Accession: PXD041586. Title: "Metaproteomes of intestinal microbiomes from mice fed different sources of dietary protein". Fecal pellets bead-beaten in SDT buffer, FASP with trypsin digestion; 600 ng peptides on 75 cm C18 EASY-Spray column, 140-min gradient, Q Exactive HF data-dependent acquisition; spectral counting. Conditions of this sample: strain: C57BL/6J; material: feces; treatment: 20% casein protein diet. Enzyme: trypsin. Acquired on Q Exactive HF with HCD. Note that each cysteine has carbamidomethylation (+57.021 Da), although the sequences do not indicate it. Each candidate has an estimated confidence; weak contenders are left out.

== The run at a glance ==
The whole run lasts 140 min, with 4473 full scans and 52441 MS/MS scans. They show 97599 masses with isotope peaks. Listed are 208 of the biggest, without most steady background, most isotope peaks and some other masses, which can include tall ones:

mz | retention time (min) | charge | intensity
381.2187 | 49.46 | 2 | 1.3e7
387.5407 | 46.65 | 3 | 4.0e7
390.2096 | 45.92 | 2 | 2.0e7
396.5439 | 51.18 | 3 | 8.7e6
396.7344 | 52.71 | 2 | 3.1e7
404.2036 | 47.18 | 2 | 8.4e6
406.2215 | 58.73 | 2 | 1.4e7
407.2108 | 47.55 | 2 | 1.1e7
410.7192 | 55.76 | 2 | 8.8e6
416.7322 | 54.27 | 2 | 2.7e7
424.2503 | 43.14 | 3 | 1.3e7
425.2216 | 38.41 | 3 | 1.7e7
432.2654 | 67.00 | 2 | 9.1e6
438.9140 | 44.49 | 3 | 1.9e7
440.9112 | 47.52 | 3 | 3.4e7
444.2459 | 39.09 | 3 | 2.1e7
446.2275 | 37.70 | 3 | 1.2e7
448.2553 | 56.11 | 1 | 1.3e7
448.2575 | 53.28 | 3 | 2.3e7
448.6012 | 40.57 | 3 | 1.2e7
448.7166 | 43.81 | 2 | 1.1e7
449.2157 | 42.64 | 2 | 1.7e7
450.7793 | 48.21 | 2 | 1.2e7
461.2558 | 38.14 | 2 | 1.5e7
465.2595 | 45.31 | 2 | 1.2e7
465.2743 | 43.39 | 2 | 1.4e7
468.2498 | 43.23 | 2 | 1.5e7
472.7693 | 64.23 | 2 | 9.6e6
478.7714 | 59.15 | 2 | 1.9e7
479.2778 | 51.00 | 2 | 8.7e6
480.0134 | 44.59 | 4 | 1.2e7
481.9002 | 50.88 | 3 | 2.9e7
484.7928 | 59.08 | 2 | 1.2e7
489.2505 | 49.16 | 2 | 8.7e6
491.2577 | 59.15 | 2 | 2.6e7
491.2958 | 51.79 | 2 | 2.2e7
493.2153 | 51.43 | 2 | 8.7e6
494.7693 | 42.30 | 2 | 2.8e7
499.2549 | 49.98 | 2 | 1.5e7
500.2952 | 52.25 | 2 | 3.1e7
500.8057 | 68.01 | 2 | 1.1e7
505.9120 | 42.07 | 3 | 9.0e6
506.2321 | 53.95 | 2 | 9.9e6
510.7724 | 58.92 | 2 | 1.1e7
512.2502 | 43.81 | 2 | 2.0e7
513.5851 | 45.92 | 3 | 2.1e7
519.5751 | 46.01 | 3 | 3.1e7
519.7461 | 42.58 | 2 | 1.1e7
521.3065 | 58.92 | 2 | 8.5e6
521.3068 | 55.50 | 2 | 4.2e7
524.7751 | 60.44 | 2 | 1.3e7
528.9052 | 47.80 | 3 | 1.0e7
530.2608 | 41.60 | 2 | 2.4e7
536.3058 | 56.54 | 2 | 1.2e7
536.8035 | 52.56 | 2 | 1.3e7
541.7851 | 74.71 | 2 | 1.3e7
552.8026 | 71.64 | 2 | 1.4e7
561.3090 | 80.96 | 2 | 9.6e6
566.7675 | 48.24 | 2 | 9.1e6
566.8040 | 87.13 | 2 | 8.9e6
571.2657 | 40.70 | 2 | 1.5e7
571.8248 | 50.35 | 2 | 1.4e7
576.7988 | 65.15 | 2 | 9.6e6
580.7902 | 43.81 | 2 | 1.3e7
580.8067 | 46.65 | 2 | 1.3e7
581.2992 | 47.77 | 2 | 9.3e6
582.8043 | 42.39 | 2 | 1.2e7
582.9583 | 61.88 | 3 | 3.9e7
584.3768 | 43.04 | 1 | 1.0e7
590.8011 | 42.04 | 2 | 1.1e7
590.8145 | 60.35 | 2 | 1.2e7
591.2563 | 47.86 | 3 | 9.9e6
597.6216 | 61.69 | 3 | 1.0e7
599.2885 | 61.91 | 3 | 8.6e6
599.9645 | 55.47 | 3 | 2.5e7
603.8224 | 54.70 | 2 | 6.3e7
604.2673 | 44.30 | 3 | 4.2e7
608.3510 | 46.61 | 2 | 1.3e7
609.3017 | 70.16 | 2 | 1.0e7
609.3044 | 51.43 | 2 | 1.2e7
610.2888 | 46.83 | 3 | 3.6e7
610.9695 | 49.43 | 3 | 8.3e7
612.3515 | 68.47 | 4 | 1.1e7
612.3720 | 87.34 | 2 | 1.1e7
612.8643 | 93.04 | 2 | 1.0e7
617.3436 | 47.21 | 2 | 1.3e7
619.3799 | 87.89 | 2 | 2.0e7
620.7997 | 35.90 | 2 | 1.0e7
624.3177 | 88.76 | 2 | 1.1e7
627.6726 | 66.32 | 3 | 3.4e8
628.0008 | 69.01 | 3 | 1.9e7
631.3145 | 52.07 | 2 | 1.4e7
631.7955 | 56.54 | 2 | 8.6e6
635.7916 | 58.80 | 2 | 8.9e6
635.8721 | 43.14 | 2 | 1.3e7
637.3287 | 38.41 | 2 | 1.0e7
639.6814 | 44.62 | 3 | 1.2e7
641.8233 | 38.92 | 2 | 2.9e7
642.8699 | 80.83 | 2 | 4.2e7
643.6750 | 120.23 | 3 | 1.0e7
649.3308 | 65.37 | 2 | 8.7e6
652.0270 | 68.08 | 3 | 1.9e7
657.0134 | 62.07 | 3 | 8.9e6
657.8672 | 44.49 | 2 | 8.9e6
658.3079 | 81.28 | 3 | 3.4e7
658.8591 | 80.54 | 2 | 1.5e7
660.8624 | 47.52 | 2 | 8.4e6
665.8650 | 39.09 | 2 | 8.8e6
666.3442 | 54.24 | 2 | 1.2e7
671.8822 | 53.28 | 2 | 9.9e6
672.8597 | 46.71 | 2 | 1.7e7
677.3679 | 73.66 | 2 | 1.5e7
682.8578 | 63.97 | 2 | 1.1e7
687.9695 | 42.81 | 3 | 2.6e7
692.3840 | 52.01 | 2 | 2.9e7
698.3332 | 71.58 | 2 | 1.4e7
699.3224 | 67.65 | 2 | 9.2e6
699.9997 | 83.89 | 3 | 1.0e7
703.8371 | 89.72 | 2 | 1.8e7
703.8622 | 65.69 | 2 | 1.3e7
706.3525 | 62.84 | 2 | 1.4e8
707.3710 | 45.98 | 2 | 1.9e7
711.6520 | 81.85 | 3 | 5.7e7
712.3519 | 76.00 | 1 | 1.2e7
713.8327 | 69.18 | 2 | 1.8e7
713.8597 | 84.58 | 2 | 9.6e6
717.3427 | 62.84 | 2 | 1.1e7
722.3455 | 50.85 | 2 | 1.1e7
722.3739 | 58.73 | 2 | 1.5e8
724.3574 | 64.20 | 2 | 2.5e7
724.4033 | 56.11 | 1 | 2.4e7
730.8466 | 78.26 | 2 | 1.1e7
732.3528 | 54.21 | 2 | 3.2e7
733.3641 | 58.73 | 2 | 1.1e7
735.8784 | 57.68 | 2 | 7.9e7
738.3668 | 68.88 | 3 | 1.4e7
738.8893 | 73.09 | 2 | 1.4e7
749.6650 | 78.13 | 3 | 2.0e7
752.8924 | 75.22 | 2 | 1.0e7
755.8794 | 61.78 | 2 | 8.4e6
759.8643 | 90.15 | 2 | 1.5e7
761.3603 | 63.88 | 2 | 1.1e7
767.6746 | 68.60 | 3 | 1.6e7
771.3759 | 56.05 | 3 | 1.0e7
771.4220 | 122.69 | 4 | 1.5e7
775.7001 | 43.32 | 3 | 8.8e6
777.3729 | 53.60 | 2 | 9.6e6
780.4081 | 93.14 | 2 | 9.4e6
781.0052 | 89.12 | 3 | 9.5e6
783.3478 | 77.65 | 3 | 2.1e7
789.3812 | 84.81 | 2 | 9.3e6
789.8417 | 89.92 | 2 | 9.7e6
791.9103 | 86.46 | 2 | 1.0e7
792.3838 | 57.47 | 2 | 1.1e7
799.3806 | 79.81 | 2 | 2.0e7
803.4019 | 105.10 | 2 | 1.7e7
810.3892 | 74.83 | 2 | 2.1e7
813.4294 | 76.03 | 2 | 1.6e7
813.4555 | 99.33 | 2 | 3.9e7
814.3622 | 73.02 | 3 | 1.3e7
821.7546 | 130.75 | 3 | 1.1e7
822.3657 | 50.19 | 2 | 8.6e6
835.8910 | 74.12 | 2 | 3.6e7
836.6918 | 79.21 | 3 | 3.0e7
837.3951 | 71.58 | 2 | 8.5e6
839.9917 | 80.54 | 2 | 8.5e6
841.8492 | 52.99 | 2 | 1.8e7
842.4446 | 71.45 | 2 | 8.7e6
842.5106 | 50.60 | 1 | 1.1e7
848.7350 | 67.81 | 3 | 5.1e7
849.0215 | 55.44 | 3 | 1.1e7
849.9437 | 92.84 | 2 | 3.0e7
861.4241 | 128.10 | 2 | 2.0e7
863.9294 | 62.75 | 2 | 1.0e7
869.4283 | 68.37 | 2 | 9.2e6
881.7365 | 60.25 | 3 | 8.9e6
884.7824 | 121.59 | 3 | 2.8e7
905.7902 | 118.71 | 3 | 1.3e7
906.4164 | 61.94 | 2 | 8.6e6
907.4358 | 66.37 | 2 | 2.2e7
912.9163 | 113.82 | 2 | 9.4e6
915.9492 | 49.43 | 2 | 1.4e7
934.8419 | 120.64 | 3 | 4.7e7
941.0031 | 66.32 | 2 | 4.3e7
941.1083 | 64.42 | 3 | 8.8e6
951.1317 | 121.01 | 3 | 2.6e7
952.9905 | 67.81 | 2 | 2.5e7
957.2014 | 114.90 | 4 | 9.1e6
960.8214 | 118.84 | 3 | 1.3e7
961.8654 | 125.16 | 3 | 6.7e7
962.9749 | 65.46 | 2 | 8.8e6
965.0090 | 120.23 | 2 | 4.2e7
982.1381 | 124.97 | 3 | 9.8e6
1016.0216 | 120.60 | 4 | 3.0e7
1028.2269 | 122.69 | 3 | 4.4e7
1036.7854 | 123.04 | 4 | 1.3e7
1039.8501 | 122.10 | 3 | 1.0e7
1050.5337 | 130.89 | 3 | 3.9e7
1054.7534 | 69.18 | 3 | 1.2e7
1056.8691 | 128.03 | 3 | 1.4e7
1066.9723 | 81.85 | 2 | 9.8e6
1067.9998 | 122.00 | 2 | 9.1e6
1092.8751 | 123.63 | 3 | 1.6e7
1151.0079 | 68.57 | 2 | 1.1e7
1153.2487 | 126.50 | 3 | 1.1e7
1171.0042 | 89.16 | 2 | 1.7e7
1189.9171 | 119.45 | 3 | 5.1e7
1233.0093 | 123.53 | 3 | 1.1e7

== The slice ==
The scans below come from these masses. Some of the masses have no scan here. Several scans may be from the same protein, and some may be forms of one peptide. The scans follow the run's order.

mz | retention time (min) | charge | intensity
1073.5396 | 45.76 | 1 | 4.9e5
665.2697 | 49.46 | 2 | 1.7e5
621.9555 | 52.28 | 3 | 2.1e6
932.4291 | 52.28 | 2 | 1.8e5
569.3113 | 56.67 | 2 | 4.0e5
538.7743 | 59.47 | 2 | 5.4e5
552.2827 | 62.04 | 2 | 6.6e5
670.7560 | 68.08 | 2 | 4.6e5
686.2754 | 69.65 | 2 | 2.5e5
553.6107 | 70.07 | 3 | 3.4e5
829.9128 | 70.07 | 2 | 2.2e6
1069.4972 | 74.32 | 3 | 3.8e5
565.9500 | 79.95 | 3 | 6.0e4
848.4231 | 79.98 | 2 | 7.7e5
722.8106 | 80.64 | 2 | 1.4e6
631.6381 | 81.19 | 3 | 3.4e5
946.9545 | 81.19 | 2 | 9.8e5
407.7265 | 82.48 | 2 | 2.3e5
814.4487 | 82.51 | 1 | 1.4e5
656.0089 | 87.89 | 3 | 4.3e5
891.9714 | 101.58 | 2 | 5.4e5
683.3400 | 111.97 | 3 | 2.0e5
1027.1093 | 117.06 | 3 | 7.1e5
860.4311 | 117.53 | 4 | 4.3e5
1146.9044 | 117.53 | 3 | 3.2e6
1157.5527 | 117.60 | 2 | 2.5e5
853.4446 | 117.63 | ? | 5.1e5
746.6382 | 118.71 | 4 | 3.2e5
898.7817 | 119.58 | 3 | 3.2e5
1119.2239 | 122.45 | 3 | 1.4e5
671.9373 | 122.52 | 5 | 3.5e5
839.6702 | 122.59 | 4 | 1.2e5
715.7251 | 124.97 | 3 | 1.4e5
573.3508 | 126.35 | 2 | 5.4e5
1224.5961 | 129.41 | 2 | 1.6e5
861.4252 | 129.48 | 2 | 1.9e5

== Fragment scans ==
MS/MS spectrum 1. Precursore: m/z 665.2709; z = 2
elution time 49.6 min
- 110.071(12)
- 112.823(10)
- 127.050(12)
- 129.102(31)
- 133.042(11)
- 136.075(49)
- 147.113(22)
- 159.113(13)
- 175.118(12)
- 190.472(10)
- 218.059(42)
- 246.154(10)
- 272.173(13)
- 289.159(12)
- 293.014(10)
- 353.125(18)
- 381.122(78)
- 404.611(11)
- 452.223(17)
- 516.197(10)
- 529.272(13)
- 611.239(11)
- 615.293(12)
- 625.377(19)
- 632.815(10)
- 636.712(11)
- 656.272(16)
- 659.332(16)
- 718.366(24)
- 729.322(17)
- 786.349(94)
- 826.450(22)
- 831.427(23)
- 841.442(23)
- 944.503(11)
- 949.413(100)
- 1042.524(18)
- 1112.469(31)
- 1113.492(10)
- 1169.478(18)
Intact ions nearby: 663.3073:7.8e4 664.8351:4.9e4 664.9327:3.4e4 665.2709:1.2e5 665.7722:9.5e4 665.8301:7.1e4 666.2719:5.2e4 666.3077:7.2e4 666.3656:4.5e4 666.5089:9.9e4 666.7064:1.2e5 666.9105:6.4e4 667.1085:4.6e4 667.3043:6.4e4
Top hit: CGYYGNYYGGR
Certainty: 99%
Fragment matches: 133.042 is a1 | 136.075 is Imm-Y | 175.118 is y1 | 218.059 is b2 | 289.159 is y3 | 353.125 is a3 | 381.122 is b3 | 452.223 is y4 | 615.293 is y5 | 656.272 is precursor-H2O 2+ | 729.322 is y6 | 786.349 is y7 | 949.413 is y8 | 1112.469 is y9 | 1169.478 is y10

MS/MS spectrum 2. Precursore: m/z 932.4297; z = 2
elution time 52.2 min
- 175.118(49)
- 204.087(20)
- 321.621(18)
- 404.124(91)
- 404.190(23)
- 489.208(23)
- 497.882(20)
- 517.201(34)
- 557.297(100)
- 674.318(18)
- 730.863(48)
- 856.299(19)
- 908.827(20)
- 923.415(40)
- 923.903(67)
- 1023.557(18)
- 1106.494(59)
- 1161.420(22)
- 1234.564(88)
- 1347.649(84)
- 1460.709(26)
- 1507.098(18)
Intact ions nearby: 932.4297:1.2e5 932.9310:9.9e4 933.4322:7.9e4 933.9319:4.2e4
Top hit: CQDILQCTCKPGLDR
Certainty: 90%
Fragment matches: 175.118 is y1 | 404.124 is b3 | 489.208 is a4 | 517.201 is b4 | 557.297 is y5 | 674.318 is y11 2+ | 730.863 is y12 2+ | 923.415 is precursor-H2O 2+ | 923.903 is precursor-NH3 2+ | 1106.494 is y9 | 1161.420 is b9-H2O | 1234.564 is y10 | 1347.649 is y11 | 1460.709 is y12

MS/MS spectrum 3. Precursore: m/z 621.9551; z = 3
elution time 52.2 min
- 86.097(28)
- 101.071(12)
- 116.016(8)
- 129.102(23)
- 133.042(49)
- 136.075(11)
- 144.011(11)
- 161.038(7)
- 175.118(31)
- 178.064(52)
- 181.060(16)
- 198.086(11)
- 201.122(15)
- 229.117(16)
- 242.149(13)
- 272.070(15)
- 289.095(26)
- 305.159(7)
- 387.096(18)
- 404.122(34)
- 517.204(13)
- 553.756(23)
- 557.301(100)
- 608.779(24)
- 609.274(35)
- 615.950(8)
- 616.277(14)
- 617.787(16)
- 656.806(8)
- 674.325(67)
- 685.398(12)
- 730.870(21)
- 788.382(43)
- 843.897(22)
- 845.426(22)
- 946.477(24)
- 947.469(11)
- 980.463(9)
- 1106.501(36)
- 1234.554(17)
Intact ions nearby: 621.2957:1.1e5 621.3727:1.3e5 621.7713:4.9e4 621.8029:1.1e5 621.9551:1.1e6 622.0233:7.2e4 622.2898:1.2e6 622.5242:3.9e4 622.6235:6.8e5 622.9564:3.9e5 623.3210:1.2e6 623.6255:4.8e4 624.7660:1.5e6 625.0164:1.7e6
The same neutral mass as scan 2, in a different charge state and at about the same time. The peaks in common include that scan's b3, b4, y1, y5, y9, y10, y11 2+ and y12 2+.
Top hit: CQDILQCTCKPGLDR
Certainty: 99%
Fragment matches: 86.097 is Imm-L/I | 101.071 is Imm-Q | 133.042 is a1 | 175.118 is y1 | 201.122 is int. DI-CO | 229.117 is int. DI | 242.149 is int. LQ | 272.070 is b2-NH3 | 289.095 is b2 | 387.096 is b3-NH3 | 404.122 is b3 | 517.204 is b4 | 553.756 is y9 2+ | 557.301 is y5 | 608.779 is y10-H2O 2+ | 609.274 is y10-NH3 2+ | 615.950 is precursor-H2O 3+ | 616.277 is precursor-NH3 3+ | 617.787 is y10 2+ | 674.325 is y11 2+ | 685.398 is y6 | 730.870 is y12 2+ | 788.382 is y13 2+ | 843.897 is y14-NH3 2+ | 845.426 is y7 | 946.477 is y8 | 1106.501 is y9 | 1234.554 is y10

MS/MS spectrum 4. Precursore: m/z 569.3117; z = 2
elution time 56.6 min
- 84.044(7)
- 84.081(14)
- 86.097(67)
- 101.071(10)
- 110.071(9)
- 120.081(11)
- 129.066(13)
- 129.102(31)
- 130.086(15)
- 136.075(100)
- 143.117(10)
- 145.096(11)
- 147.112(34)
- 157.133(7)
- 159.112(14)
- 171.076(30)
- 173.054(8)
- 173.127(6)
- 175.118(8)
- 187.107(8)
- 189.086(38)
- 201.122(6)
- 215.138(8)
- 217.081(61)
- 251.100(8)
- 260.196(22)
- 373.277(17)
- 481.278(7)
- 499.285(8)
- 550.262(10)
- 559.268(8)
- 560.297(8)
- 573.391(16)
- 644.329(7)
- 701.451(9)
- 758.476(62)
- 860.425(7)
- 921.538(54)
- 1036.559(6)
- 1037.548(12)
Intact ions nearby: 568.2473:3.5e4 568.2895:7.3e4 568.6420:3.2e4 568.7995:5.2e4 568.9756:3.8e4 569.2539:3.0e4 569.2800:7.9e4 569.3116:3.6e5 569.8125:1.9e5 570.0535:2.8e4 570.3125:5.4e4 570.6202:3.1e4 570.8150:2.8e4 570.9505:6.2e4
Top hit: TDYGQTVIIK
Certainty: 99%
Fragment matches: 84.044 is Imm-Q-NH3 | 84.081 is Imm-K-NH3 | 86.097 is Imm-L/I | 101.071 is Imm-Q | 129.102 is y1-H2O | 130.086 is y1-NH3 | 136.075 is Imm-Y | 147.112 is y1 | 173.127 is int. TV-CO | 189.086 is a2 | 201.122 is int. TV | 217.081 is b2 | 260.196 is y2 | 373.277 is y3 | 560.297 is precursor-H2O 2+ | 573.391 is y5 | 701.451 is y6 | 758.476 is y7 | 860.425 is b8-H2O | 921.538 is y8 | 1036.559 is y9

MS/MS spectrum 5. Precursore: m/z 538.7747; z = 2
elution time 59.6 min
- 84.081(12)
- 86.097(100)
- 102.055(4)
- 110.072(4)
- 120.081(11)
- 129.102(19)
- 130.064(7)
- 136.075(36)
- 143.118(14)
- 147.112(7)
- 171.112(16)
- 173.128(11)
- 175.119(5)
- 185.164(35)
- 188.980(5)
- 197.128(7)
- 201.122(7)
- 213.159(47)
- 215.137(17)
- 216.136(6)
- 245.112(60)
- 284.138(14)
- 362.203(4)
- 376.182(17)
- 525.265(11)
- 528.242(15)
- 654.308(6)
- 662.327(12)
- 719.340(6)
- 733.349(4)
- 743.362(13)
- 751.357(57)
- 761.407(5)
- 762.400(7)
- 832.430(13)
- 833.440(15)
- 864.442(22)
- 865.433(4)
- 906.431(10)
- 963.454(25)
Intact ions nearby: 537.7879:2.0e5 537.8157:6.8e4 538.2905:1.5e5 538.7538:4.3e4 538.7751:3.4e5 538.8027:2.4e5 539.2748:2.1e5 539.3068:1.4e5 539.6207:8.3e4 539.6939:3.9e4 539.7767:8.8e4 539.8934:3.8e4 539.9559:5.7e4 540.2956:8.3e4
Top hit: LGYSKPWPE
Certainty: 99%
Fragment matches: 84.081 is Imm-K-NH3 | 86.097 is Imm-L/I | 102.055 is Imm-E | 136.075 is Imm-Y | 143.118 is a2 | 171.112 is b2 | 245.112 is y2 | 284.138 is int. PW | 528.242 is y4 | 743.362 is y6 | 832.430 is b7 | 906.431 is y7 | 963.454 is y8

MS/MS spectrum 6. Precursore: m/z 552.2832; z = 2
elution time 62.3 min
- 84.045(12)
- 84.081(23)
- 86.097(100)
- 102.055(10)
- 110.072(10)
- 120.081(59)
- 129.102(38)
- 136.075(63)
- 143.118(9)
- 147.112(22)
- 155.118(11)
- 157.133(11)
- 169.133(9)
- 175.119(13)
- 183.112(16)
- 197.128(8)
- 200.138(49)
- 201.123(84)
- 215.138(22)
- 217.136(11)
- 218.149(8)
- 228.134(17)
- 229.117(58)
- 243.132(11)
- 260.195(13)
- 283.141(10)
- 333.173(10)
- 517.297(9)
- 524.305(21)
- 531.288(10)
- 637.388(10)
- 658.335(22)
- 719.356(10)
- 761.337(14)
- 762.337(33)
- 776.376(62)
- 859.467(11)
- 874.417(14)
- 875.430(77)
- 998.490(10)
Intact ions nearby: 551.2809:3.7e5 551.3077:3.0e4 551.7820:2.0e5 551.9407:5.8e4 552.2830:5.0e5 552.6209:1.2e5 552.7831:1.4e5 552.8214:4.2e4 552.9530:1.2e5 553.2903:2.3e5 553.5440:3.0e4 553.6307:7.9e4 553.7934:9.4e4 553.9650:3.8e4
Top hit: DLVGSDALDAK
Certainty: 99%
Fragment matches: 84.081 is Imm-K-NH3 | 86.097 is Imm-L/I | 129.102 is y1-H2O | 147.112 is y1 | 200.138 is y2-H2O | 201.123 is a2 | 218.149 is y2 | 229.117 is b2 | 333.173 is y3 | 517.297 is y5 | 719.356 is y7 | 776.376 is y8

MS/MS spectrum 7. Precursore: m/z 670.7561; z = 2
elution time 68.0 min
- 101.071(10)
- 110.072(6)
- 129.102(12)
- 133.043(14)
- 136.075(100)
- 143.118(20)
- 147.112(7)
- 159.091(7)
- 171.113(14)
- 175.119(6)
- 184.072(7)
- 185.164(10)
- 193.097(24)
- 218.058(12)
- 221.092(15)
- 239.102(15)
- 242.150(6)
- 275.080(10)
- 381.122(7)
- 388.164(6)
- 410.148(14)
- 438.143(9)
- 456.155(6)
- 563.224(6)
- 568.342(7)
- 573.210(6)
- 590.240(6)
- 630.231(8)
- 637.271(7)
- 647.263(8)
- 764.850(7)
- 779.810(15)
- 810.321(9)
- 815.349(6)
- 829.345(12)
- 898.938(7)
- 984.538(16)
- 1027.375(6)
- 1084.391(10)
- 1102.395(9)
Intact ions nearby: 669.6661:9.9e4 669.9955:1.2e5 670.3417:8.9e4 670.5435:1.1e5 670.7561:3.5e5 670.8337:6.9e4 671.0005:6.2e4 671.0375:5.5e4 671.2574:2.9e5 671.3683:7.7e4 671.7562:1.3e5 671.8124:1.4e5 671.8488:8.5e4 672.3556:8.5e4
Top hit: GLGCGYGYGCGYG
Certainty: 90%
Fragment matches: 133.043 is Imm-C(cam) | 136.075 is Imm-Y | 143.118 is a2 | 171.113 is b2 | 218.058 is int. GC | 221.092 is y2-H2O | 239.102 is y2 | 275.080 is int. GCG | 381.122 is int. CGY | 388.164 is b4 | 438.143 is y4-H2O | 456.155 is y4 | 590.240 is b6-H2O | 647.263 is b7-H2O | 810.321 is b8-H2O | 1027.375 is b10-H2O | 1084.391 is b11-H2O

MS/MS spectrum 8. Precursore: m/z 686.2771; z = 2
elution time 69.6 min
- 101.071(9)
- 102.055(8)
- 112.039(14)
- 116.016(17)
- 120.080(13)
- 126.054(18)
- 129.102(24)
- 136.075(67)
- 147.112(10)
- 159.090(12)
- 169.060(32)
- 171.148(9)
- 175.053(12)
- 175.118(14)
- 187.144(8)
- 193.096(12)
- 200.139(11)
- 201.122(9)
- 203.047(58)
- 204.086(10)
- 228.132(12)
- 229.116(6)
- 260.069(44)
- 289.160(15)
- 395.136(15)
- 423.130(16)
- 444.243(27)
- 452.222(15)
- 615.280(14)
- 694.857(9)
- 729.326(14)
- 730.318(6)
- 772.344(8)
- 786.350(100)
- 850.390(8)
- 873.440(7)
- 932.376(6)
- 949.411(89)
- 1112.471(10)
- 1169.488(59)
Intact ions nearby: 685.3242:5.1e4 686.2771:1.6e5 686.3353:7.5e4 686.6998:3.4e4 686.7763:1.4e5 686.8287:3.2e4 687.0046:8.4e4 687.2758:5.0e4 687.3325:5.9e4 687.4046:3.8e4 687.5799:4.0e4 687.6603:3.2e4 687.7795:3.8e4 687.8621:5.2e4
Relative to scan 1, this peptide measures about 42.01 Da heavier. Shared peaks include scan 1's y3, y4, y5, y6, y7, y8, y9 and y10. Shifted by that mass: scan 1's b2 to 260.069, b3 to 423.130.
Top hit: [+42.0106]-CGYYGNYYGGR
Certainty: 99%
Fragment matches: 136.075 is Imm-Y | 175.053 is a1 | 175.118 is y1 | 203.047 is b1 | 260.069 is b2 | 289.160 is y3 | 395.136 is a3 | 423.130 is b3 | 452.222 is y4 | 615.280 is y5 | 729.326 is y6 | 786.350 is y7 | 932.376 is y8-NH3 | 949.411 is y8 | 1112.471 is y9 | 1169.488 is y10

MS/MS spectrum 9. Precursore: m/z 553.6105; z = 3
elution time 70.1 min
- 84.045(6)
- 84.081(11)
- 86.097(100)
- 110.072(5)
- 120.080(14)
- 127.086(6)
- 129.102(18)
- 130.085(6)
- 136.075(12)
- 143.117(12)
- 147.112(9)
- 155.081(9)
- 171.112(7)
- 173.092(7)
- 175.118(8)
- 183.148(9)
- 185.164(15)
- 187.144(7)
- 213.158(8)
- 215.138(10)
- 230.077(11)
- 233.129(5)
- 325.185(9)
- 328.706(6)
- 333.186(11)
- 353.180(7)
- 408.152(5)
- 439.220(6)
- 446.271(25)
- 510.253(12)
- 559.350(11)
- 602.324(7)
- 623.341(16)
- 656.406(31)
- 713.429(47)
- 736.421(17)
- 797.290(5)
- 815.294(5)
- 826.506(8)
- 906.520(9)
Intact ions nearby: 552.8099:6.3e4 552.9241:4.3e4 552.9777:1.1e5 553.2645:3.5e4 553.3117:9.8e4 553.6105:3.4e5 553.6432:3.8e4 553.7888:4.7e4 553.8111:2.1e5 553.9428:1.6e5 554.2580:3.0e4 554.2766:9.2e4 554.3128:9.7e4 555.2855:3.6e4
Top hit: NDSPCGTTIGPILASR
Certainty: 99%
Fragment matches: 86.097 is Imm-L/I | 127.086 is int. GP-CO | 143.117 is int. IG-CO | 155.081 is int. GP | 171.112 is int. IG | 175.118 is y1 | 187.144 is int. TI-CO | 215.138 is int. TI | 230.077 is b2 | 328.706 is y6 2+ | 333.186 is y3 | 446.271 is y4 | 559.350 is y5 | 623.341 is y12 2+ | 656.406 is y6 | 713.429 is y7 | 815.294 is b8-H2O | 826.506 is y8

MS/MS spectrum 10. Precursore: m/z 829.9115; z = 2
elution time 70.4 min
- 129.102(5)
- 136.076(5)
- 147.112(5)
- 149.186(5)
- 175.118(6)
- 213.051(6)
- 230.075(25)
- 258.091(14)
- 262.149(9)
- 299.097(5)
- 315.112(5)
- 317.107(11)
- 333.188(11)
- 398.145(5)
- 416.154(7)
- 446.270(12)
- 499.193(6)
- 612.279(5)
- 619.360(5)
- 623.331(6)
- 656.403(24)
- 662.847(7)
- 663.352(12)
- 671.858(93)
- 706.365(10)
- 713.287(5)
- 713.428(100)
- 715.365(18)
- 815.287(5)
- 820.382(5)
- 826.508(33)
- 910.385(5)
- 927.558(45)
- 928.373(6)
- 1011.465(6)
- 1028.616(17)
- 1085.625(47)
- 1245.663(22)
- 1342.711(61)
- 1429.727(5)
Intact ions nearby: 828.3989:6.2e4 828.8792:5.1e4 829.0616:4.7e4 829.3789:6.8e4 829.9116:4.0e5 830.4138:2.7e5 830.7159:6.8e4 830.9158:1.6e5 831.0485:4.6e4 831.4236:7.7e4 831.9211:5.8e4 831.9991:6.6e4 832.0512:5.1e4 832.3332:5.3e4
The same neutral mass as scan 9, at another charge and at about the same time. The peaks in common include that scan's b2, y1, y3, y4, y6, y7, y8 and y12 2+.
Top hit: NDSPCGTTIGPILASR
Certainty: 99%
Fragment matches: 175.118 is y1 | 213.051 is b2-NH3 | 230.075 is b2 | 258.091 is int. PC | 262.149 is y2 | 299.097 is b3-H2O | 315.112 is int. PCG | 317.107 is b3 | 333.188 is y3 | 416.154 is int. PCGT | 446.270 is y4 | 623.331 is y12 2+ | 656.403 is y6 | 662.847 is y13-H2O 2+ | 663.352 is y13-NH3 2+ | 671.858 is y13 2+ | 706.365 is y14-H2O 2+ | 713.428 is y7 | 715.365 is y14 2+ | 815.287 is b8-H2O | 826.508 is y8 | 927.558 is y9 | 928.373 is b9-H2O | 1028.616 is y10 | 1085.625 is y11 | 1245.663 is y12 | 1342.711 is y13 | 1429.727 is y14

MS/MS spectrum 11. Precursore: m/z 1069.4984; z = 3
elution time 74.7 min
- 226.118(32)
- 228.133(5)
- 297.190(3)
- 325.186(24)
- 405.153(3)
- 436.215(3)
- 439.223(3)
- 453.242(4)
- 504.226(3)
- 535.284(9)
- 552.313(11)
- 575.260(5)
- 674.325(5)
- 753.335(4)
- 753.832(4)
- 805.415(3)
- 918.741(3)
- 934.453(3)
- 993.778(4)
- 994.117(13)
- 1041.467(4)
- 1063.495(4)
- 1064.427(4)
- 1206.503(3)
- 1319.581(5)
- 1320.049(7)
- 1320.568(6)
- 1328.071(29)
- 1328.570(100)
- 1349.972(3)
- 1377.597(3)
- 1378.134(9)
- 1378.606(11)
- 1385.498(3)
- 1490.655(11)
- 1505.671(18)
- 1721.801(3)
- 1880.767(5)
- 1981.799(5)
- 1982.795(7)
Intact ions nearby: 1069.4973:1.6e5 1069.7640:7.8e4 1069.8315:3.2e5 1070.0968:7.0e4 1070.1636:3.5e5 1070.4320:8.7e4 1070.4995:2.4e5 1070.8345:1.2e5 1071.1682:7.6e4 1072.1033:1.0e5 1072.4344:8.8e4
Top hit: LNPQVPFCVAVTCSQPCNAEEKEQCLK
Certainty: 90%
Fragment matches: 228.133 is b2 | 297.190 is a3 | 325.186 is b3 | 405.153 is int. PFC | 436.215 is b4-NH3 | 439.223 is int. NPQV | 453.242 is b4 | 504.226 is int. VPFC | 535.284 is b5-NH3 | 552.313 is b5 | 575.260 is int. PFCVA | 674.325 is int. PFCVAV | 753.335 is y12 2+ | 753.832 is y12 2+ isotope | 805.415 is y6 | 934.453 is y7 | 993.778 is y25 3+ | 994.117 is y25 3+ isotope | 1063.495 is y8 | 1319.581 is y22-NH3 2+ | 1328.071 is y22 2+ | 1377.597 is y23 2+ | 1505.671 is y12 | 1880.767 is y15 | 1981.799 is y16 | 1982.795 is y16 isotope

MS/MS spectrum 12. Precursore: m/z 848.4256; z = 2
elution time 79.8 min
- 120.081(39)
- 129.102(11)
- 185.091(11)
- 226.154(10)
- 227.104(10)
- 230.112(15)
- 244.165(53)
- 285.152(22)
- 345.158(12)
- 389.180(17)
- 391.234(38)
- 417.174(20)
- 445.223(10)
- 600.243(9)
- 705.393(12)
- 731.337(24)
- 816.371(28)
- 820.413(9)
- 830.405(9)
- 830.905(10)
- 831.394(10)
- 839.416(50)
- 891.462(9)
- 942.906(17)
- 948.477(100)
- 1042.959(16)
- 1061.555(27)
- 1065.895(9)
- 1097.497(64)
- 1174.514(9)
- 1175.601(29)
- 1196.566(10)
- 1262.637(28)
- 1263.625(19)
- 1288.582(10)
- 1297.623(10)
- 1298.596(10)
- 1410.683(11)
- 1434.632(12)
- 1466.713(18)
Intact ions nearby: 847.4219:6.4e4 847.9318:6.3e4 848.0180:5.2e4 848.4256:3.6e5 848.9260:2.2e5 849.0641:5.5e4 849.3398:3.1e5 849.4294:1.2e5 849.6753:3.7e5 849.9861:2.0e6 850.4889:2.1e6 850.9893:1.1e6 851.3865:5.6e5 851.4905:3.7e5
Top hit: QTGFSNLGADNSIFPK
Certainty: 90%
Fragment matches: 120.081 is Imm-F | 129.102 is y1-H2O | 226.154 is y2-H2O | 230.112 is b2 | 244.165 is y2 | 285.152 is int. NLG | 391.234 is y3 | 417.174 is b4-NH3 | 705.393 is y6 | 731.337 is b7-NH3 | 820.413 is y7 | 839.416 is precursor-H2O 2+ | 891.462 is y8 | 948.477 is y9 | 1061.555 is y10 | 1174.514 is b12-H2O | 1175.601 is y11 | 1262.637 is y12 | 1288.582 is b13-NH3 | 1466.713 is y14

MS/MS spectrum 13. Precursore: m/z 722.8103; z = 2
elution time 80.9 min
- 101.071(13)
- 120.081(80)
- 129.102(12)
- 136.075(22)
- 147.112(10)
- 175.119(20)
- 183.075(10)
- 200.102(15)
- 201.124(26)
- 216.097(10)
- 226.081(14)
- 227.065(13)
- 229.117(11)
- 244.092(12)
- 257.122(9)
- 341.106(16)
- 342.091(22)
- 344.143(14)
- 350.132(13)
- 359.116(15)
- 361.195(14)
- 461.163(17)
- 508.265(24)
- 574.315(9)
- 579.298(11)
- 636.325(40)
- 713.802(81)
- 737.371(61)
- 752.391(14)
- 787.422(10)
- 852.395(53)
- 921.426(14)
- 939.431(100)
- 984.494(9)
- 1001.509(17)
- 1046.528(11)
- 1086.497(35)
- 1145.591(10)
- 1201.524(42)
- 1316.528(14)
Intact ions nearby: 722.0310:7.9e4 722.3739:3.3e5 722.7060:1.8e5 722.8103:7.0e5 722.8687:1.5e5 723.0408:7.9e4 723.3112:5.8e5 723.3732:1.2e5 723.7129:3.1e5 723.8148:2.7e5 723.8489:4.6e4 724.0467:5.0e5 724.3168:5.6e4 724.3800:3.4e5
Top hit: QDDFSDTGAFWR
Certainty: 99%
Fragment matches: 101.071 is a1 | 120.081 is Imm-F | 175.119 is y1 | 216.097 is a2 | 226.081 is b2-H2O | 227.065 is b2-NH3 | 244.092 is b2 | 341.106 is b3-H2O | 342.091 is b3-NH3 | 350.132 is int. DFS | 359.116 is b3 | 361.195 is y2 | 508.265 is y3 | 579.298 is y4 | 636.325 is y5 | 713.802 is precursor-H2O 2+ | 737.371 is y6 | 852.395 is y7 | 921.426 is y8-H2O | 939.431 is y8 | 1086.497 is y9 | 1201.524 is y10

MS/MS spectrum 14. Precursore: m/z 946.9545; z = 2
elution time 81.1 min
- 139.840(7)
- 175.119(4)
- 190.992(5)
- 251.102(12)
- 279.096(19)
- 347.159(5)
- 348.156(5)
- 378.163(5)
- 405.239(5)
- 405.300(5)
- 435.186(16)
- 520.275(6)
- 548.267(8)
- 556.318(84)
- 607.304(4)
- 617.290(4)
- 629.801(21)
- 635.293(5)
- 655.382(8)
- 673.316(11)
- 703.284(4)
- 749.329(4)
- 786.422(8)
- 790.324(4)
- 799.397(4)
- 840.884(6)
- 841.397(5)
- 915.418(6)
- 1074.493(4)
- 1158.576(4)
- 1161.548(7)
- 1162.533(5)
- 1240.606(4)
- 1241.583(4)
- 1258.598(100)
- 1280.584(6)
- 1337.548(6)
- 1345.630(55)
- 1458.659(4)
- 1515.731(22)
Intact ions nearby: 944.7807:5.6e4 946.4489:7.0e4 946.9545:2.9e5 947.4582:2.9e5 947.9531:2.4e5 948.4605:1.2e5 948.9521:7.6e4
Top hit: DYVGLSPSQCMVPANVR
Certainty: 99%
Fragment matches: 175.119 is y1 | 251.102 is a2 | 279.096 is b2 | 378.163 is b3 | 435.186 is b4 | 520.275 is a5 | 548.267 is b5 | 556.318 is y5 | 607.304 is a6 | 617.290 is b6-H2O | 629.801 is y11 2+ | 635.293 is b6 | 655.382 is y6 | 673.316 is y12 2+ | 703.284 is int. PSQCMV | 786.422 is y7 | 799.397 is y15-NH3 2+ | 1161.548 is y10 | 1241.583 is y11-NH3 | 1258.598 is y11 | 1345.630 is y12 | 1515.731 is y14

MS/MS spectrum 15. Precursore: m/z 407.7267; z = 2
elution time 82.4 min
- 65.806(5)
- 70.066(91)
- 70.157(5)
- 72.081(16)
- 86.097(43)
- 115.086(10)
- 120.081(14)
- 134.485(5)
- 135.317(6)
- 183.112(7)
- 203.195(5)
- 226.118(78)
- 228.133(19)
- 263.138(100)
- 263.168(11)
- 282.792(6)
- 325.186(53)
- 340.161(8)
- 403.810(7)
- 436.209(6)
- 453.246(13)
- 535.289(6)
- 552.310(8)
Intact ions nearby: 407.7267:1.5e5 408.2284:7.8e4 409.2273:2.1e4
Compared with scan 11, this peptide measures about 2392.03 Da lighter. Recurring here: that scan's b2, b3, b4 and b5.
Top hit: LNPQVPF
Certainty: 85%
Fragment matches: 70.066 is Imm-P | 72.081 is Imm-V | 86.097 is Imm-L/I | 120.081 is Imm-F | 226.118 is int. PQ | 228.133 is b2 | 263.138 is y2 | 325.186 is b3 | 340.161 is int. NPQ | 453.246 is b4 | 535.289 is b5-NH3 | 552.310 is b5

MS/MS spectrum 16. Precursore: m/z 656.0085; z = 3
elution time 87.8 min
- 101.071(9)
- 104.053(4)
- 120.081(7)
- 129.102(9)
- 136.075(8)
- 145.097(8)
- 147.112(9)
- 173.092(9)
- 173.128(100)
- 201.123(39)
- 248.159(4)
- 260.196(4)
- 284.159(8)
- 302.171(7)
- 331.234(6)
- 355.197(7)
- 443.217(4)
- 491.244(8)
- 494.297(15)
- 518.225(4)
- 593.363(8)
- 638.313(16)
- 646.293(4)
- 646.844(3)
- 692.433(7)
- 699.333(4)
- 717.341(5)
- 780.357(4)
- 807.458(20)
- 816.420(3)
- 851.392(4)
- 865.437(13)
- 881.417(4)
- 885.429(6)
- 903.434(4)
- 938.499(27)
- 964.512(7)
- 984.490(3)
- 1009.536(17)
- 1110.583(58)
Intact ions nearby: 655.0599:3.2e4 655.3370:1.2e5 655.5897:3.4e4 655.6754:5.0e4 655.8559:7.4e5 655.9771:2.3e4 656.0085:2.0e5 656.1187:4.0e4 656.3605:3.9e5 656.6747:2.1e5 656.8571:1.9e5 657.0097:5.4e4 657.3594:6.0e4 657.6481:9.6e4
Top hit: DATKDVSVSVVNIFGADTK
Certainty: 99%
Fragment matches: 120.081 is Imm-F | 129.102 is y1-H2O | 147.112 is y1 | 173.092 is y3-H2O 2+ | 248.159 is y2 | 443.217 is b9-H2O 2+ | 491.244 is y5 | 638.313 is y6 | 699.333 is b7-H2O | 717.341 is b7 | 816.420 is b8 | 865.437 is y8 | 885.429 is b9-H2O | 903.434 is b9 | 964.512 is y9 | 984.490 is b10-H2O
Probably co-isolated: TVTAMDVVYALK (2+), giving 201.123 is b2 | 260.196 is y2 | 302.171 is b3 | 331.234 is y3 | 494.297 is y4 | 593.363 is y5 | 692.433 is y6 | 807.458 is y7 | 938.499 is y8 | 1009.536 is y9 | 1110.583 is y10

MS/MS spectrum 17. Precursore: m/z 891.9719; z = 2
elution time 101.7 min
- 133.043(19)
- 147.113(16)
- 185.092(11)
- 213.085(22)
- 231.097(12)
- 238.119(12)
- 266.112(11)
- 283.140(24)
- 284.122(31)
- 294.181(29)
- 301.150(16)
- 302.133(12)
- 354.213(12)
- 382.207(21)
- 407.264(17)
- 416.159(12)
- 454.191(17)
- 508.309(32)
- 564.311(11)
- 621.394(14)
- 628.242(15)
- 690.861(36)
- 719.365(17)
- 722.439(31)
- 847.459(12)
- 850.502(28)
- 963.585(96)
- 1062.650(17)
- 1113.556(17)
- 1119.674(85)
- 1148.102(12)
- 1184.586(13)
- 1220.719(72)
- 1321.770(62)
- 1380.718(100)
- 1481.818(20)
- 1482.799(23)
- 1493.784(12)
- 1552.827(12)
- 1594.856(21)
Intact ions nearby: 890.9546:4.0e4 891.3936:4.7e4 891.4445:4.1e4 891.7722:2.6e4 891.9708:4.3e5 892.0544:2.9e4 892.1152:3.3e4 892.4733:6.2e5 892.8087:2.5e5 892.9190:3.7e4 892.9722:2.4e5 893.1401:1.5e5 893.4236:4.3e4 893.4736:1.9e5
Top hit: ETACTTGVLQTLTLFK
Certainty: 90%
Other possibilities: ETACTTGVLQTITLFK 5%
The sequence fits with Ile and with Leu.
Fragment matches, assuming the first: 133.043 is Imm-C(cam) | 147.113 is y1 | 213.085 is b2-H2O | 231.097 is b2 | 284.122 is b3-H2O | 294.181 is y2 | 302.133 is b3 | 407.264 is y3 | 508.309 is y4 | 621.394 is y5 | 722.439 is y6 | 850.502 is y7 | 963.585 is y8 | 1062.650 is y9 | 1119.674 is y10 | 1220.719 is y11 | 1321.770 is y12 | 1552.827 is y14
Probably co-isolated: GPQVTVDGEVVTLPVATGHVSVTAEGR (3+), giving 283.140 is b3 | 382.207 is b4 | 719.365 is y7 | 1113.556 is y11 | 1380.718 is y14 | 1594.856 is y16

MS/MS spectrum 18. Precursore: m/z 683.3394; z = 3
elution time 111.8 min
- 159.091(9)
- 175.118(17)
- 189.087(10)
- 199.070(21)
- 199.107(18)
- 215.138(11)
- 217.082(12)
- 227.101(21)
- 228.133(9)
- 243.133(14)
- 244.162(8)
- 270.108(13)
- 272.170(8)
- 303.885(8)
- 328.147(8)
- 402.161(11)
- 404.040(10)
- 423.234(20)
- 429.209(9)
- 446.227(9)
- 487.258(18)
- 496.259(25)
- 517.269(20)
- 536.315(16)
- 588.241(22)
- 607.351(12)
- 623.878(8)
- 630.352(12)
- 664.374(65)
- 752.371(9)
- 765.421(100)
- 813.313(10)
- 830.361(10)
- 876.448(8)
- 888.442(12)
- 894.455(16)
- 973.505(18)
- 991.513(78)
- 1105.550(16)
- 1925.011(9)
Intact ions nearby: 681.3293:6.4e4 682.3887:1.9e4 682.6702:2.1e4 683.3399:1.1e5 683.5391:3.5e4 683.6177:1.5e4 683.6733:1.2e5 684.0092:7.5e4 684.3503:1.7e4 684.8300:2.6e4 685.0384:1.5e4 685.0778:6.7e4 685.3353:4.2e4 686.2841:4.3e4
Top hit: DTANWLEINPETGAIFTR
Certainty: 99%
Fragment matches: 159.091 is Imm-W | 175.118 is y1 | 189.087 is a2 | 199.070 is b2-H2O | 199.107 is int. PE-CO | 215.138 is int. LE-CO | 217.082 is b2 | 227.101 is int. PE | 228.133 is int. IN | 243.133 is int. LE | 270.108 is b3-H2O | 328.147 is int. PET | 402.161 is b4 | 423.234 is y3 | 429.209 is int. WLE | 487.258 is y9-H2O 2+ | 496.259 is y9 2+ | 536.315 is y4 | 588.241 is b5 | 607.351 is y5 | 664.374 is y6 | 765.421 is y7 | 830.361 is b7 | 876.448 is y8-H2O | 894.455 is y8 | 973.505 is y9-H2O | 991.513 is y9 | 1105.550 is y10

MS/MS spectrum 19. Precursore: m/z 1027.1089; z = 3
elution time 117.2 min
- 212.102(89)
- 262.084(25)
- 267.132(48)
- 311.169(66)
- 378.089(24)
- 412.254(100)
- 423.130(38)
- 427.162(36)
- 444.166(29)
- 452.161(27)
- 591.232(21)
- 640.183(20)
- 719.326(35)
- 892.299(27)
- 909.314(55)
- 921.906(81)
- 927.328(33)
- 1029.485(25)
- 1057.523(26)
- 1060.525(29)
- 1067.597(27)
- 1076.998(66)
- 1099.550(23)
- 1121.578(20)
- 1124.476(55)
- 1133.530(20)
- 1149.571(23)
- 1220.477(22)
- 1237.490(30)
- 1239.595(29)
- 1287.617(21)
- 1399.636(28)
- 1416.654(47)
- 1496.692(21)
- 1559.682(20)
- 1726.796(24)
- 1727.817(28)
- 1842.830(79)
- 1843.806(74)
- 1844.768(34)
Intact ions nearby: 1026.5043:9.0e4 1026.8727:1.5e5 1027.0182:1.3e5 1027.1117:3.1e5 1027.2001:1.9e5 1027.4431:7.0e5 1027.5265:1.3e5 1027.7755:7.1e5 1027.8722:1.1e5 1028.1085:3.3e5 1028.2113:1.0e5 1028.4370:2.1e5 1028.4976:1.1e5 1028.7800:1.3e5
Top hit: GCCFDSSIPNVPWCFKPLQETECTF
Certainty: 90%
Fragment matches: 212.102 is int. PN | 262.084 is int. CT | 267.132 is y2 | 311.169 is int. PNV | 378.089 is b3 | 423.130 is int. CFD | 427.162 is y3 | 444.166 is int. PWC | 591.232 is int. PWCF | 640.183 is b5 | 719.326 is int. PWCFK | 909.314 is b8-H2O | 921.906 is y14 2+ | 927.328 is b8 | 1076.998 is y17 2+ | 1124.476 is y9 | 1133.530 is y18 2+ | 1220.477 is b11-NH3 | 1237.490 is b11 | 1399.636 is y11 | 1559.682 is y12 | 1842.830 is y14

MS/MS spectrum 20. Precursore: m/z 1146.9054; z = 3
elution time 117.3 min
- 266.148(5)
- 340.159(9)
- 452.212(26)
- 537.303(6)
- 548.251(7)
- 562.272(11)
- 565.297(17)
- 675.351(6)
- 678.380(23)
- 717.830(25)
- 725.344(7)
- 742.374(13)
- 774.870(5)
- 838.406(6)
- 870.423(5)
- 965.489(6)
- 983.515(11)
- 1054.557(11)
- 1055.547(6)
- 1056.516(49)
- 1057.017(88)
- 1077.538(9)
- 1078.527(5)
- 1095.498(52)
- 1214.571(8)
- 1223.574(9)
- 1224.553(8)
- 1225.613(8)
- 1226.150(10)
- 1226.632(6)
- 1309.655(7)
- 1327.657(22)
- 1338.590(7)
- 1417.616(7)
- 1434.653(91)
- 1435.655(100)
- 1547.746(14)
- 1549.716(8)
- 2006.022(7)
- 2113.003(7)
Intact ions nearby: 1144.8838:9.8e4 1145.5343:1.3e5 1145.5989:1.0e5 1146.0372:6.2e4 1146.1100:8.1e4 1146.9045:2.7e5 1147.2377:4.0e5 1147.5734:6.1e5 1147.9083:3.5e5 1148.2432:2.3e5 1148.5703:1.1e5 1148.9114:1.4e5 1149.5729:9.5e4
Top hit: SAQLGDAVQLACLPPAGEILPNGAPCYISGWGR
Certainty: 90%
Fragment matches: 266.148 is int. PPA | 340.159 is int. PNGA | 452.212 is int. PPAGE | 548.251 is y9 2+ | 562.272 is y5 | 565.297 is int. PPAGEI | 675.351 is y6 | 717.830 is y13 2+ | 725.344 is b8-NH3 | 742.374 is b8 | 838.406 is y7 | 870.423 is b9 | 965.489 is b10-H2O | 983.515 is b10 | 1054.557 is b11 | 1056.516 is y20 2+ | 1057.017 is y20 2+ isotope | 1095.498 is y9 | 1214.571 is b12 | 1223.574 is y11 | 1309.655 is b13-H2O | 1327.657 is b13 | 1417.616 is y13-NH3 | 1434.653 is y13 | 1435.655 is y13 isotope | 1547.746 is y14

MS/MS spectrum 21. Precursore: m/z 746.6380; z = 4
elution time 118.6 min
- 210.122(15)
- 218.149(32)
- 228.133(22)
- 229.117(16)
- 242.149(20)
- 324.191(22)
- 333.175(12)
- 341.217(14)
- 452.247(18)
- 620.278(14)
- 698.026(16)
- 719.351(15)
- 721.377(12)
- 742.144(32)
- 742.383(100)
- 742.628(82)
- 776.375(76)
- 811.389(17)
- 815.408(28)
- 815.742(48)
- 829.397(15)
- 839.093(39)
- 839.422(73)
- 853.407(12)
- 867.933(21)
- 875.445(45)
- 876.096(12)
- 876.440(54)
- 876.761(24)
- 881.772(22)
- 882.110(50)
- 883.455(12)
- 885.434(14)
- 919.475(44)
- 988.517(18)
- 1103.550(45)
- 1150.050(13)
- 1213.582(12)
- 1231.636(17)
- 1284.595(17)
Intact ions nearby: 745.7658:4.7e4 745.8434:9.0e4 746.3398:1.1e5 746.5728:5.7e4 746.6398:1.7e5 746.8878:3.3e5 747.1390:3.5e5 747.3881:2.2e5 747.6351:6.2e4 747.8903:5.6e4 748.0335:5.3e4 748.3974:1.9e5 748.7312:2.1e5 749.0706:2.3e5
Compared with scan 6, this peptide measures about 1879.97 Da heavier. The peaks in common include that scan's y2, y3, y7 and y8.
Top hit: QVLQAGCSRPWQEVLKDLVGSDALDAK
Certainty: 90%
Fragment matches: 210.122 is b2-H2O | 218.149 is y2 | 228.133 is b2 | 229.117 is int. EV | 242.149 is int. LQ | 324.191 is b3-NH3 | 333.175 is y3 | 341.217 is b3 | 452.247 is b4-NH3 | 719.351 is y7 | 742.383 is precursor-NH3 4+ | 742.628 is precursor-NH3 4+ isotope | 776.375 is y8 | 811.389 is b14-H2O 2+ | 815.408 is y22 3+ | 815.742 is y22 3+ isotope | 839.093 is y23 3+ | 839.422 is y23 3+ isotope | 867.933 is b15-H2O 2+ | 875.445 is y9 | 881.772 is y24 3+ | 882.110 is y24 3+ isotope | 919.475 is y25 3+ | 988.517 is y10 | 1103.550 is y11 | 1231.636 is y12

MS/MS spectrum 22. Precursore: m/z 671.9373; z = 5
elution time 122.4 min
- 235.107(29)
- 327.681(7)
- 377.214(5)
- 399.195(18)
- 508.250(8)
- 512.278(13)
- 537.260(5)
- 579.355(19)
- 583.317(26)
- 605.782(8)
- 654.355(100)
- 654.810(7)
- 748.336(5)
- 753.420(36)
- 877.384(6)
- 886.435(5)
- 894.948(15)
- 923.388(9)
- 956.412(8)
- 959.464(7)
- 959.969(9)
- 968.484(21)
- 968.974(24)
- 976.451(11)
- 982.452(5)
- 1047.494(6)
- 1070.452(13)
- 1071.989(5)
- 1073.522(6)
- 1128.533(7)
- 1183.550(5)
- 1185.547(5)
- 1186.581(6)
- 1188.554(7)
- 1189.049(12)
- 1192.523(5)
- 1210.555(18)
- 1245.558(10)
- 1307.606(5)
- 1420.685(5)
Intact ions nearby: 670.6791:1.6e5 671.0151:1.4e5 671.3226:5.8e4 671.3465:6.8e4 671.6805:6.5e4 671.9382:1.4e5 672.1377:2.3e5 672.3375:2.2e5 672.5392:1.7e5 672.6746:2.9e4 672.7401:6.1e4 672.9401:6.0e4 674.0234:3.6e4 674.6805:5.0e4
Top hit: YAVEDFKEIDPIFGTMKDFENLVAAIHDK
Certainty: 90%
Fragment matches: 235.107 is b2 | 327.681 is y6 2+ | 377.214 is y7 2+ | 399.195 is y3 | 512.278 is y4 | 583.317 is y5 | 605.782 is b10 2+ | 654.355 is y6 | 753.420 is y7 | 886.435 is y16-NH3 2+ | 894.948 is y16 2+ | 959.464 is y17-H2O 2+ | 959.969 is y17-NH3 2+ | 968.484 is y17 2+ | 982.452 is b8 | 1188.554 is b20 2+ | 1189.049 is b20 2+ isotope | 1210.555 is b10 | 1245.558 is b21 2+ | 1307.606 is b11 | 1420.685 is b12

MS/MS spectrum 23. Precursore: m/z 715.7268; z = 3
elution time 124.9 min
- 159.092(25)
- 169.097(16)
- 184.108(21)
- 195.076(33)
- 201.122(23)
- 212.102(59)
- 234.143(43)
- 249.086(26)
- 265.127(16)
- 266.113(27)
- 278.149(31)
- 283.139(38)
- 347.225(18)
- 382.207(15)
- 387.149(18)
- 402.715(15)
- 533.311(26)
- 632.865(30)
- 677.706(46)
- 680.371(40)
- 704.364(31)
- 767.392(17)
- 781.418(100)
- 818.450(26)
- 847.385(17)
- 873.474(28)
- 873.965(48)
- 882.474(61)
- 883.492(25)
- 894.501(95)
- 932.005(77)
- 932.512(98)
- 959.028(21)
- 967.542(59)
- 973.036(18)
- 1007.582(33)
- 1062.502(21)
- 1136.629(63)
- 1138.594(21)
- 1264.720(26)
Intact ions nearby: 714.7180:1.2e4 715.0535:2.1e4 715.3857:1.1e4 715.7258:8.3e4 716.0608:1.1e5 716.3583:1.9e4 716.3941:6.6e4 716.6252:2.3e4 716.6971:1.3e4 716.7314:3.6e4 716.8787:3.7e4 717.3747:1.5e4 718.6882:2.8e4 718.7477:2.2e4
Top hit: NPAVQEEIKEIITFWLSK
Certainty: 99%
Fragment matches: 159.092 is Imm-W | 169.097 is int. PA | 184.108 is a2 | 195.076 is b2-NH3 | 201.122 is int. LS | 212.102 is b2 | 234.143 is y2 | 265.127 is b3-H2O | 266.113 is b3-NH3 | 283.139 is b3 | 347.225 is y3 | 382.207 is b4 | 387.149 is int. QEE | 533.311 is y4 | 632.865 is y10 2+ | 677.706 is y17 3+ | 680.371 is y5 | 781.418 is y6 | 818.450 is y13 2+ | 873.474 is y14-H2O 2+ | 873.965 is y14-NH3 2+ | 882.474 is y14 2+ | 894.501 is y7 | 932.005 is y15 2+ | 932.512 is y15 2+ isotope | 959.028 is y16-NH3 2+ | 967.542 is y16 2+ | 1007.582 is y8 | 1136.629 is y9 | 1264.720 is y10

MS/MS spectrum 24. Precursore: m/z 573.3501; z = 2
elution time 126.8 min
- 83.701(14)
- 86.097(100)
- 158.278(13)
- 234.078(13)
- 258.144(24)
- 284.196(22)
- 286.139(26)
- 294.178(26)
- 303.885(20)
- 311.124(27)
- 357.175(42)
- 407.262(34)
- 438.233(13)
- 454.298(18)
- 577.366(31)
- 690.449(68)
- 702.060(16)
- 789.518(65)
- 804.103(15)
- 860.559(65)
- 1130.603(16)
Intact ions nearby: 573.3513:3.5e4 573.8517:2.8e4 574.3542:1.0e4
Top hit: DGLAVLGIFLK
Certainty: 99%
Fragment matches: 86.097 is Imm-L/I | 258.144 is a3 | 284.196 is int. LAV | 286.139 is b3 | 357.175 is b4 | 407.262 is y3 | 438.233 is b5-H2O | 577.366 is y5 | 690.449 is y6 | 789.518 is y7 | 860.559 is y8

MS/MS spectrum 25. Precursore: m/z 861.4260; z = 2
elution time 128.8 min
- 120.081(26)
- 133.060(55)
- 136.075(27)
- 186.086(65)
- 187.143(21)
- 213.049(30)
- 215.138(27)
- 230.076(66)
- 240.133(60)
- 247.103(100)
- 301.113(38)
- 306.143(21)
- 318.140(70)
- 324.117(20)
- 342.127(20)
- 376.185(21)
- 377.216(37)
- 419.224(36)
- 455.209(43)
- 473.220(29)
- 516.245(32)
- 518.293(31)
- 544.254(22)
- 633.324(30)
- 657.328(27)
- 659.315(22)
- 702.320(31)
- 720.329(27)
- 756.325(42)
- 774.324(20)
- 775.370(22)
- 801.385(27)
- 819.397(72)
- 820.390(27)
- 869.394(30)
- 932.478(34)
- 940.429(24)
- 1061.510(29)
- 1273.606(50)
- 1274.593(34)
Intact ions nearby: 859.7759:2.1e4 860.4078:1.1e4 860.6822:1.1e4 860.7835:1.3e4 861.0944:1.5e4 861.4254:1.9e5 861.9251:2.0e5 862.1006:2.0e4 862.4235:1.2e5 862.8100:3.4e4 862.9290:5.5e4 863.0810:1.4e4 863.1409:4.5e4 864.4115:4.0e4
Top hit: VSAFIDWIEETIANN
Certainty: 99%
Fragment matches: 120.081 is Imm-F | 133.060 is y1 | 186.086 is int. AN | 187.143 is int. TI-CO | 215.138 is int. TI | 230.076 is y2-NH3 | 240.133 is b3-H2O | 247.103 is y2 | 301.113 is y3-NH3 | 306.143 is int. SAF | 318.140 is y3 | 376.185 is int. FID | 419.224 is int. SAFI | 473.220 is int. IEET | 518.293 is b5 | 633.324 is b6 | 801.385 is b7-H2O | 819.397 is b7 | 932.478 is b8 | 1061.510 is b9 | 1273.606 is b11-H2O

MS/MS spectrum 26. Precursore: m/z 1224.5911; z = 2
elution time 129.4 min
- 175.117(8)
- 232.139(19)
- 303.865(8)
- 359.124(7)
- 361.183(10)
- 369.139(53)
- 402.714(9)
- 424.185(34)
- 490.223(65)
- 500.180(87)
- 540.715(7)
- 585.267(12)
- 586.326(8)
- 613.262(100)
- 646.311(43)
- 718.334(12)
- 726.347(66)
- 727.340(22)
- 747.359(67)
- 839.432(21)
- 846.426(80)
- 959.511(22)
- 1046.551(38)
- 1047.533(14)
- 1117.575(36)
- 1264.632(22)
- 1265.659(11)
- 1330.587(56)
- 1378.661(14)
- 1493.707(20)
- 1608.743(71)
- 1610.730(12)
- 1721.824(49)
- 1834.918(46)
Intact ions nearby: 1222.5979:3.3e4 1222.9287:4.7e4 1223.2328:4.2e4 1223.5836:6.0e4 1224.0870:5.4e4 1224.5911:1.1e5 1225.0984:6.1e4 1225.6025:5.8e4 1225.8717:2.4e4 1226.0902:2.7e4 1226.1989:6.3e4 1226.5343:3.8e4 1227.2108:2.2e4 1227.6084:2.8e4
Top hit: none found

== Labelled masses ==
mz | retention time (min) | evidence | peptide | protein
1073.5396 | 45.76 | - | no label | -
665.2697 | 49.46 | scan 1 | CGYYGNYYGGR | Krtap6-5 (or a close relative), a contaminant
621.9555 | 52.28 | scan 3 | CQDILQCTCKPGLDR | Muc13
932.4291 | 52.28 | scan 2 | CQDILQCTCKPGLDR | Muc13
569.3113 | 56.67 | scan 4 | TDYGQTVIIK | Muc13
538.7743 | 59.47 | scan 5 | LGYSKPWPE | Ace
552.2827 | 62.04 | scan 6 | DLVGSDALDAK | Ace
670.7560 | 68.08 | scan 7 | GLGCGYGYGCGYG | Krtap6-5 (or a close relative), a contaminant
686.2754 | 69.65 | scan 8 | [+42.0106]-CGYYGNYYGGR | Krtap6-5 (or a close relative), a contaminant
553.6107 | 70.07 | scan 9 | NDSPCGTTIGPILASR | Dnpep
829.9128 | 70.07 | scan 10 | NDSPCGTTIGPILASR | Dnpep
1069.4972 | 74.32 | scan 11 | LNPQVPFCVAVTCSQPCNAEEKEQCLK | Muc13
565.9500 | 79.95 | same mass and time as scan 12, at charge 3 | QTGFSNLGADNSIFPK | Muc13
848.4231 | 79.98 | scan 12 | QTGFSNLGADNSIFPK | Muc13
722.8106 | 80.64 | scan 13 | QDDFSDTGAFWR | Ace
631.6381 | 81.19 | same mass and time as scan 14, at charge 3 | DYVGLSPSQCMVPANVR | Tff3
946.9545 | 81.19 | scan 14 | DYVGLSPSQCMVPANVR | Tff3
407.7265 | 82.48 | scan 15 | LNPQVPF | Muc13
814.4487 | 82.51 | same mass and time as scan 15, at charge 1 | LNPQVPF | Muc13
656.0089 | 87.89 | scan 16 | DATKDVSVSVVNIFGADTK | Muc13
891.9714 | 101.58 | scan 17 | ETACTTGVLQTLTLFK | Dnpep
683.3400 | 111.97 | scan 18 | DTANWLEINPETGAIFTR | Cdh1
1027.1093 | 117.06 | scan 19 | GCCFDSSIPNVPWCFKPLQETECTF | Tff3
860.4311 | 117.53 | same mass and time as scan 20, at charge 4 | SAQLGDAVQLACLPPAGEILPNGAPCYISGWGR | Cela3b
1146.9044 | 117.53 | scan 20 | SAQLGDAVQLACLPPAGEILPNGAPCYISGWGR | Cela3b
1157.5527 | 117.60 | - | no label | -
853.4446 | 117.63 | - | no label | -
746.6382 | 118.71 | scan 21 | QVLQAGCSRPWQEVLKDLVGSDALDAK | Ace
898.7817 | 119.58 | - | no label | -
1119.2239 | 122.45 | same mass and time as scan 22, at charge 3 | YAVEDFKEIDPIFGTMKDFENLVAAIHDK | Slc3a1
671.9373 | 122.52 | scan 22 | YAVEDFKEIDPIFGTMKDFENLVAAIHDK | Slc3a1
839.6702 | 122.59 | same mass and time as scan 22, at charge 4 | YAVEDFKEIDPIFGTMKDFENLVAAIHDK | Slc3a1
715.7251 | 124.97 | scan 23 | NPAVQEEIKEIITFWLSK | Slc3a1
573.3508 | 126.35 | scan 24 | DGLAVLGIFLK | Ca2
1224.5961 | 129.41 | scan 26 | no label | -
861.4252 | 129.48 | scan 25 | VSAFIDWIEETIANN | Cela3b

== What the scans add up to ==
- Scans 1, 7 and 8: 2 peptides of Keratin-associated protein 6-5 (Krtap6-5, Q925H3, Mus musculus), a common contaminant. These scans cover residues 2-12 and 43-55 of its 78 residues.
- Scans 2, 3, 4, 11, 12, 15 and 16: 6 peptides of Mucin-13 (Muc13, P19467, Mus musculus). These scans cover residues 318-327, 342-360, 402-443 and 534-549 of its 573 residues.
- Scans 5, 6, 13 and 21: 4 peptides of Angiotensin-converting enzyme (Ace, P09470, Mus musculus). These scans cover residues 222-233, 576-602 and 1178-1186 of its 1312 residues.
- Scans 9, 10 and 17: 2 peptides of Aspartyl aminopeptidase (Dnpep, Q9Z2W0, Mus musculus). These scans cover residues 407-422 and 442-457 of its 473 residues.
- Scans 14 and 19: 2 peptides of Trefoil factor 3 (Tff3, Q62395, Mus musculus). These scans cover residues 24-40 and 57-81 of its 81 residues.
- Scans 20 and 25: 2 peptides of Chymotrypsin-like elastase family member 3B (Cela3b, Q9CQ52, Mus musculus). These scans cover residues 131-163 and 255-269 of its 269 residues.
- Scans 22 and 23: 2 peptides of Amino acid transporter heavy chain SLC3A1 (Slc3a1, Q91WV7, Mus musculus). These scans cover residues 174-202 and 288-305 of its 685 residues.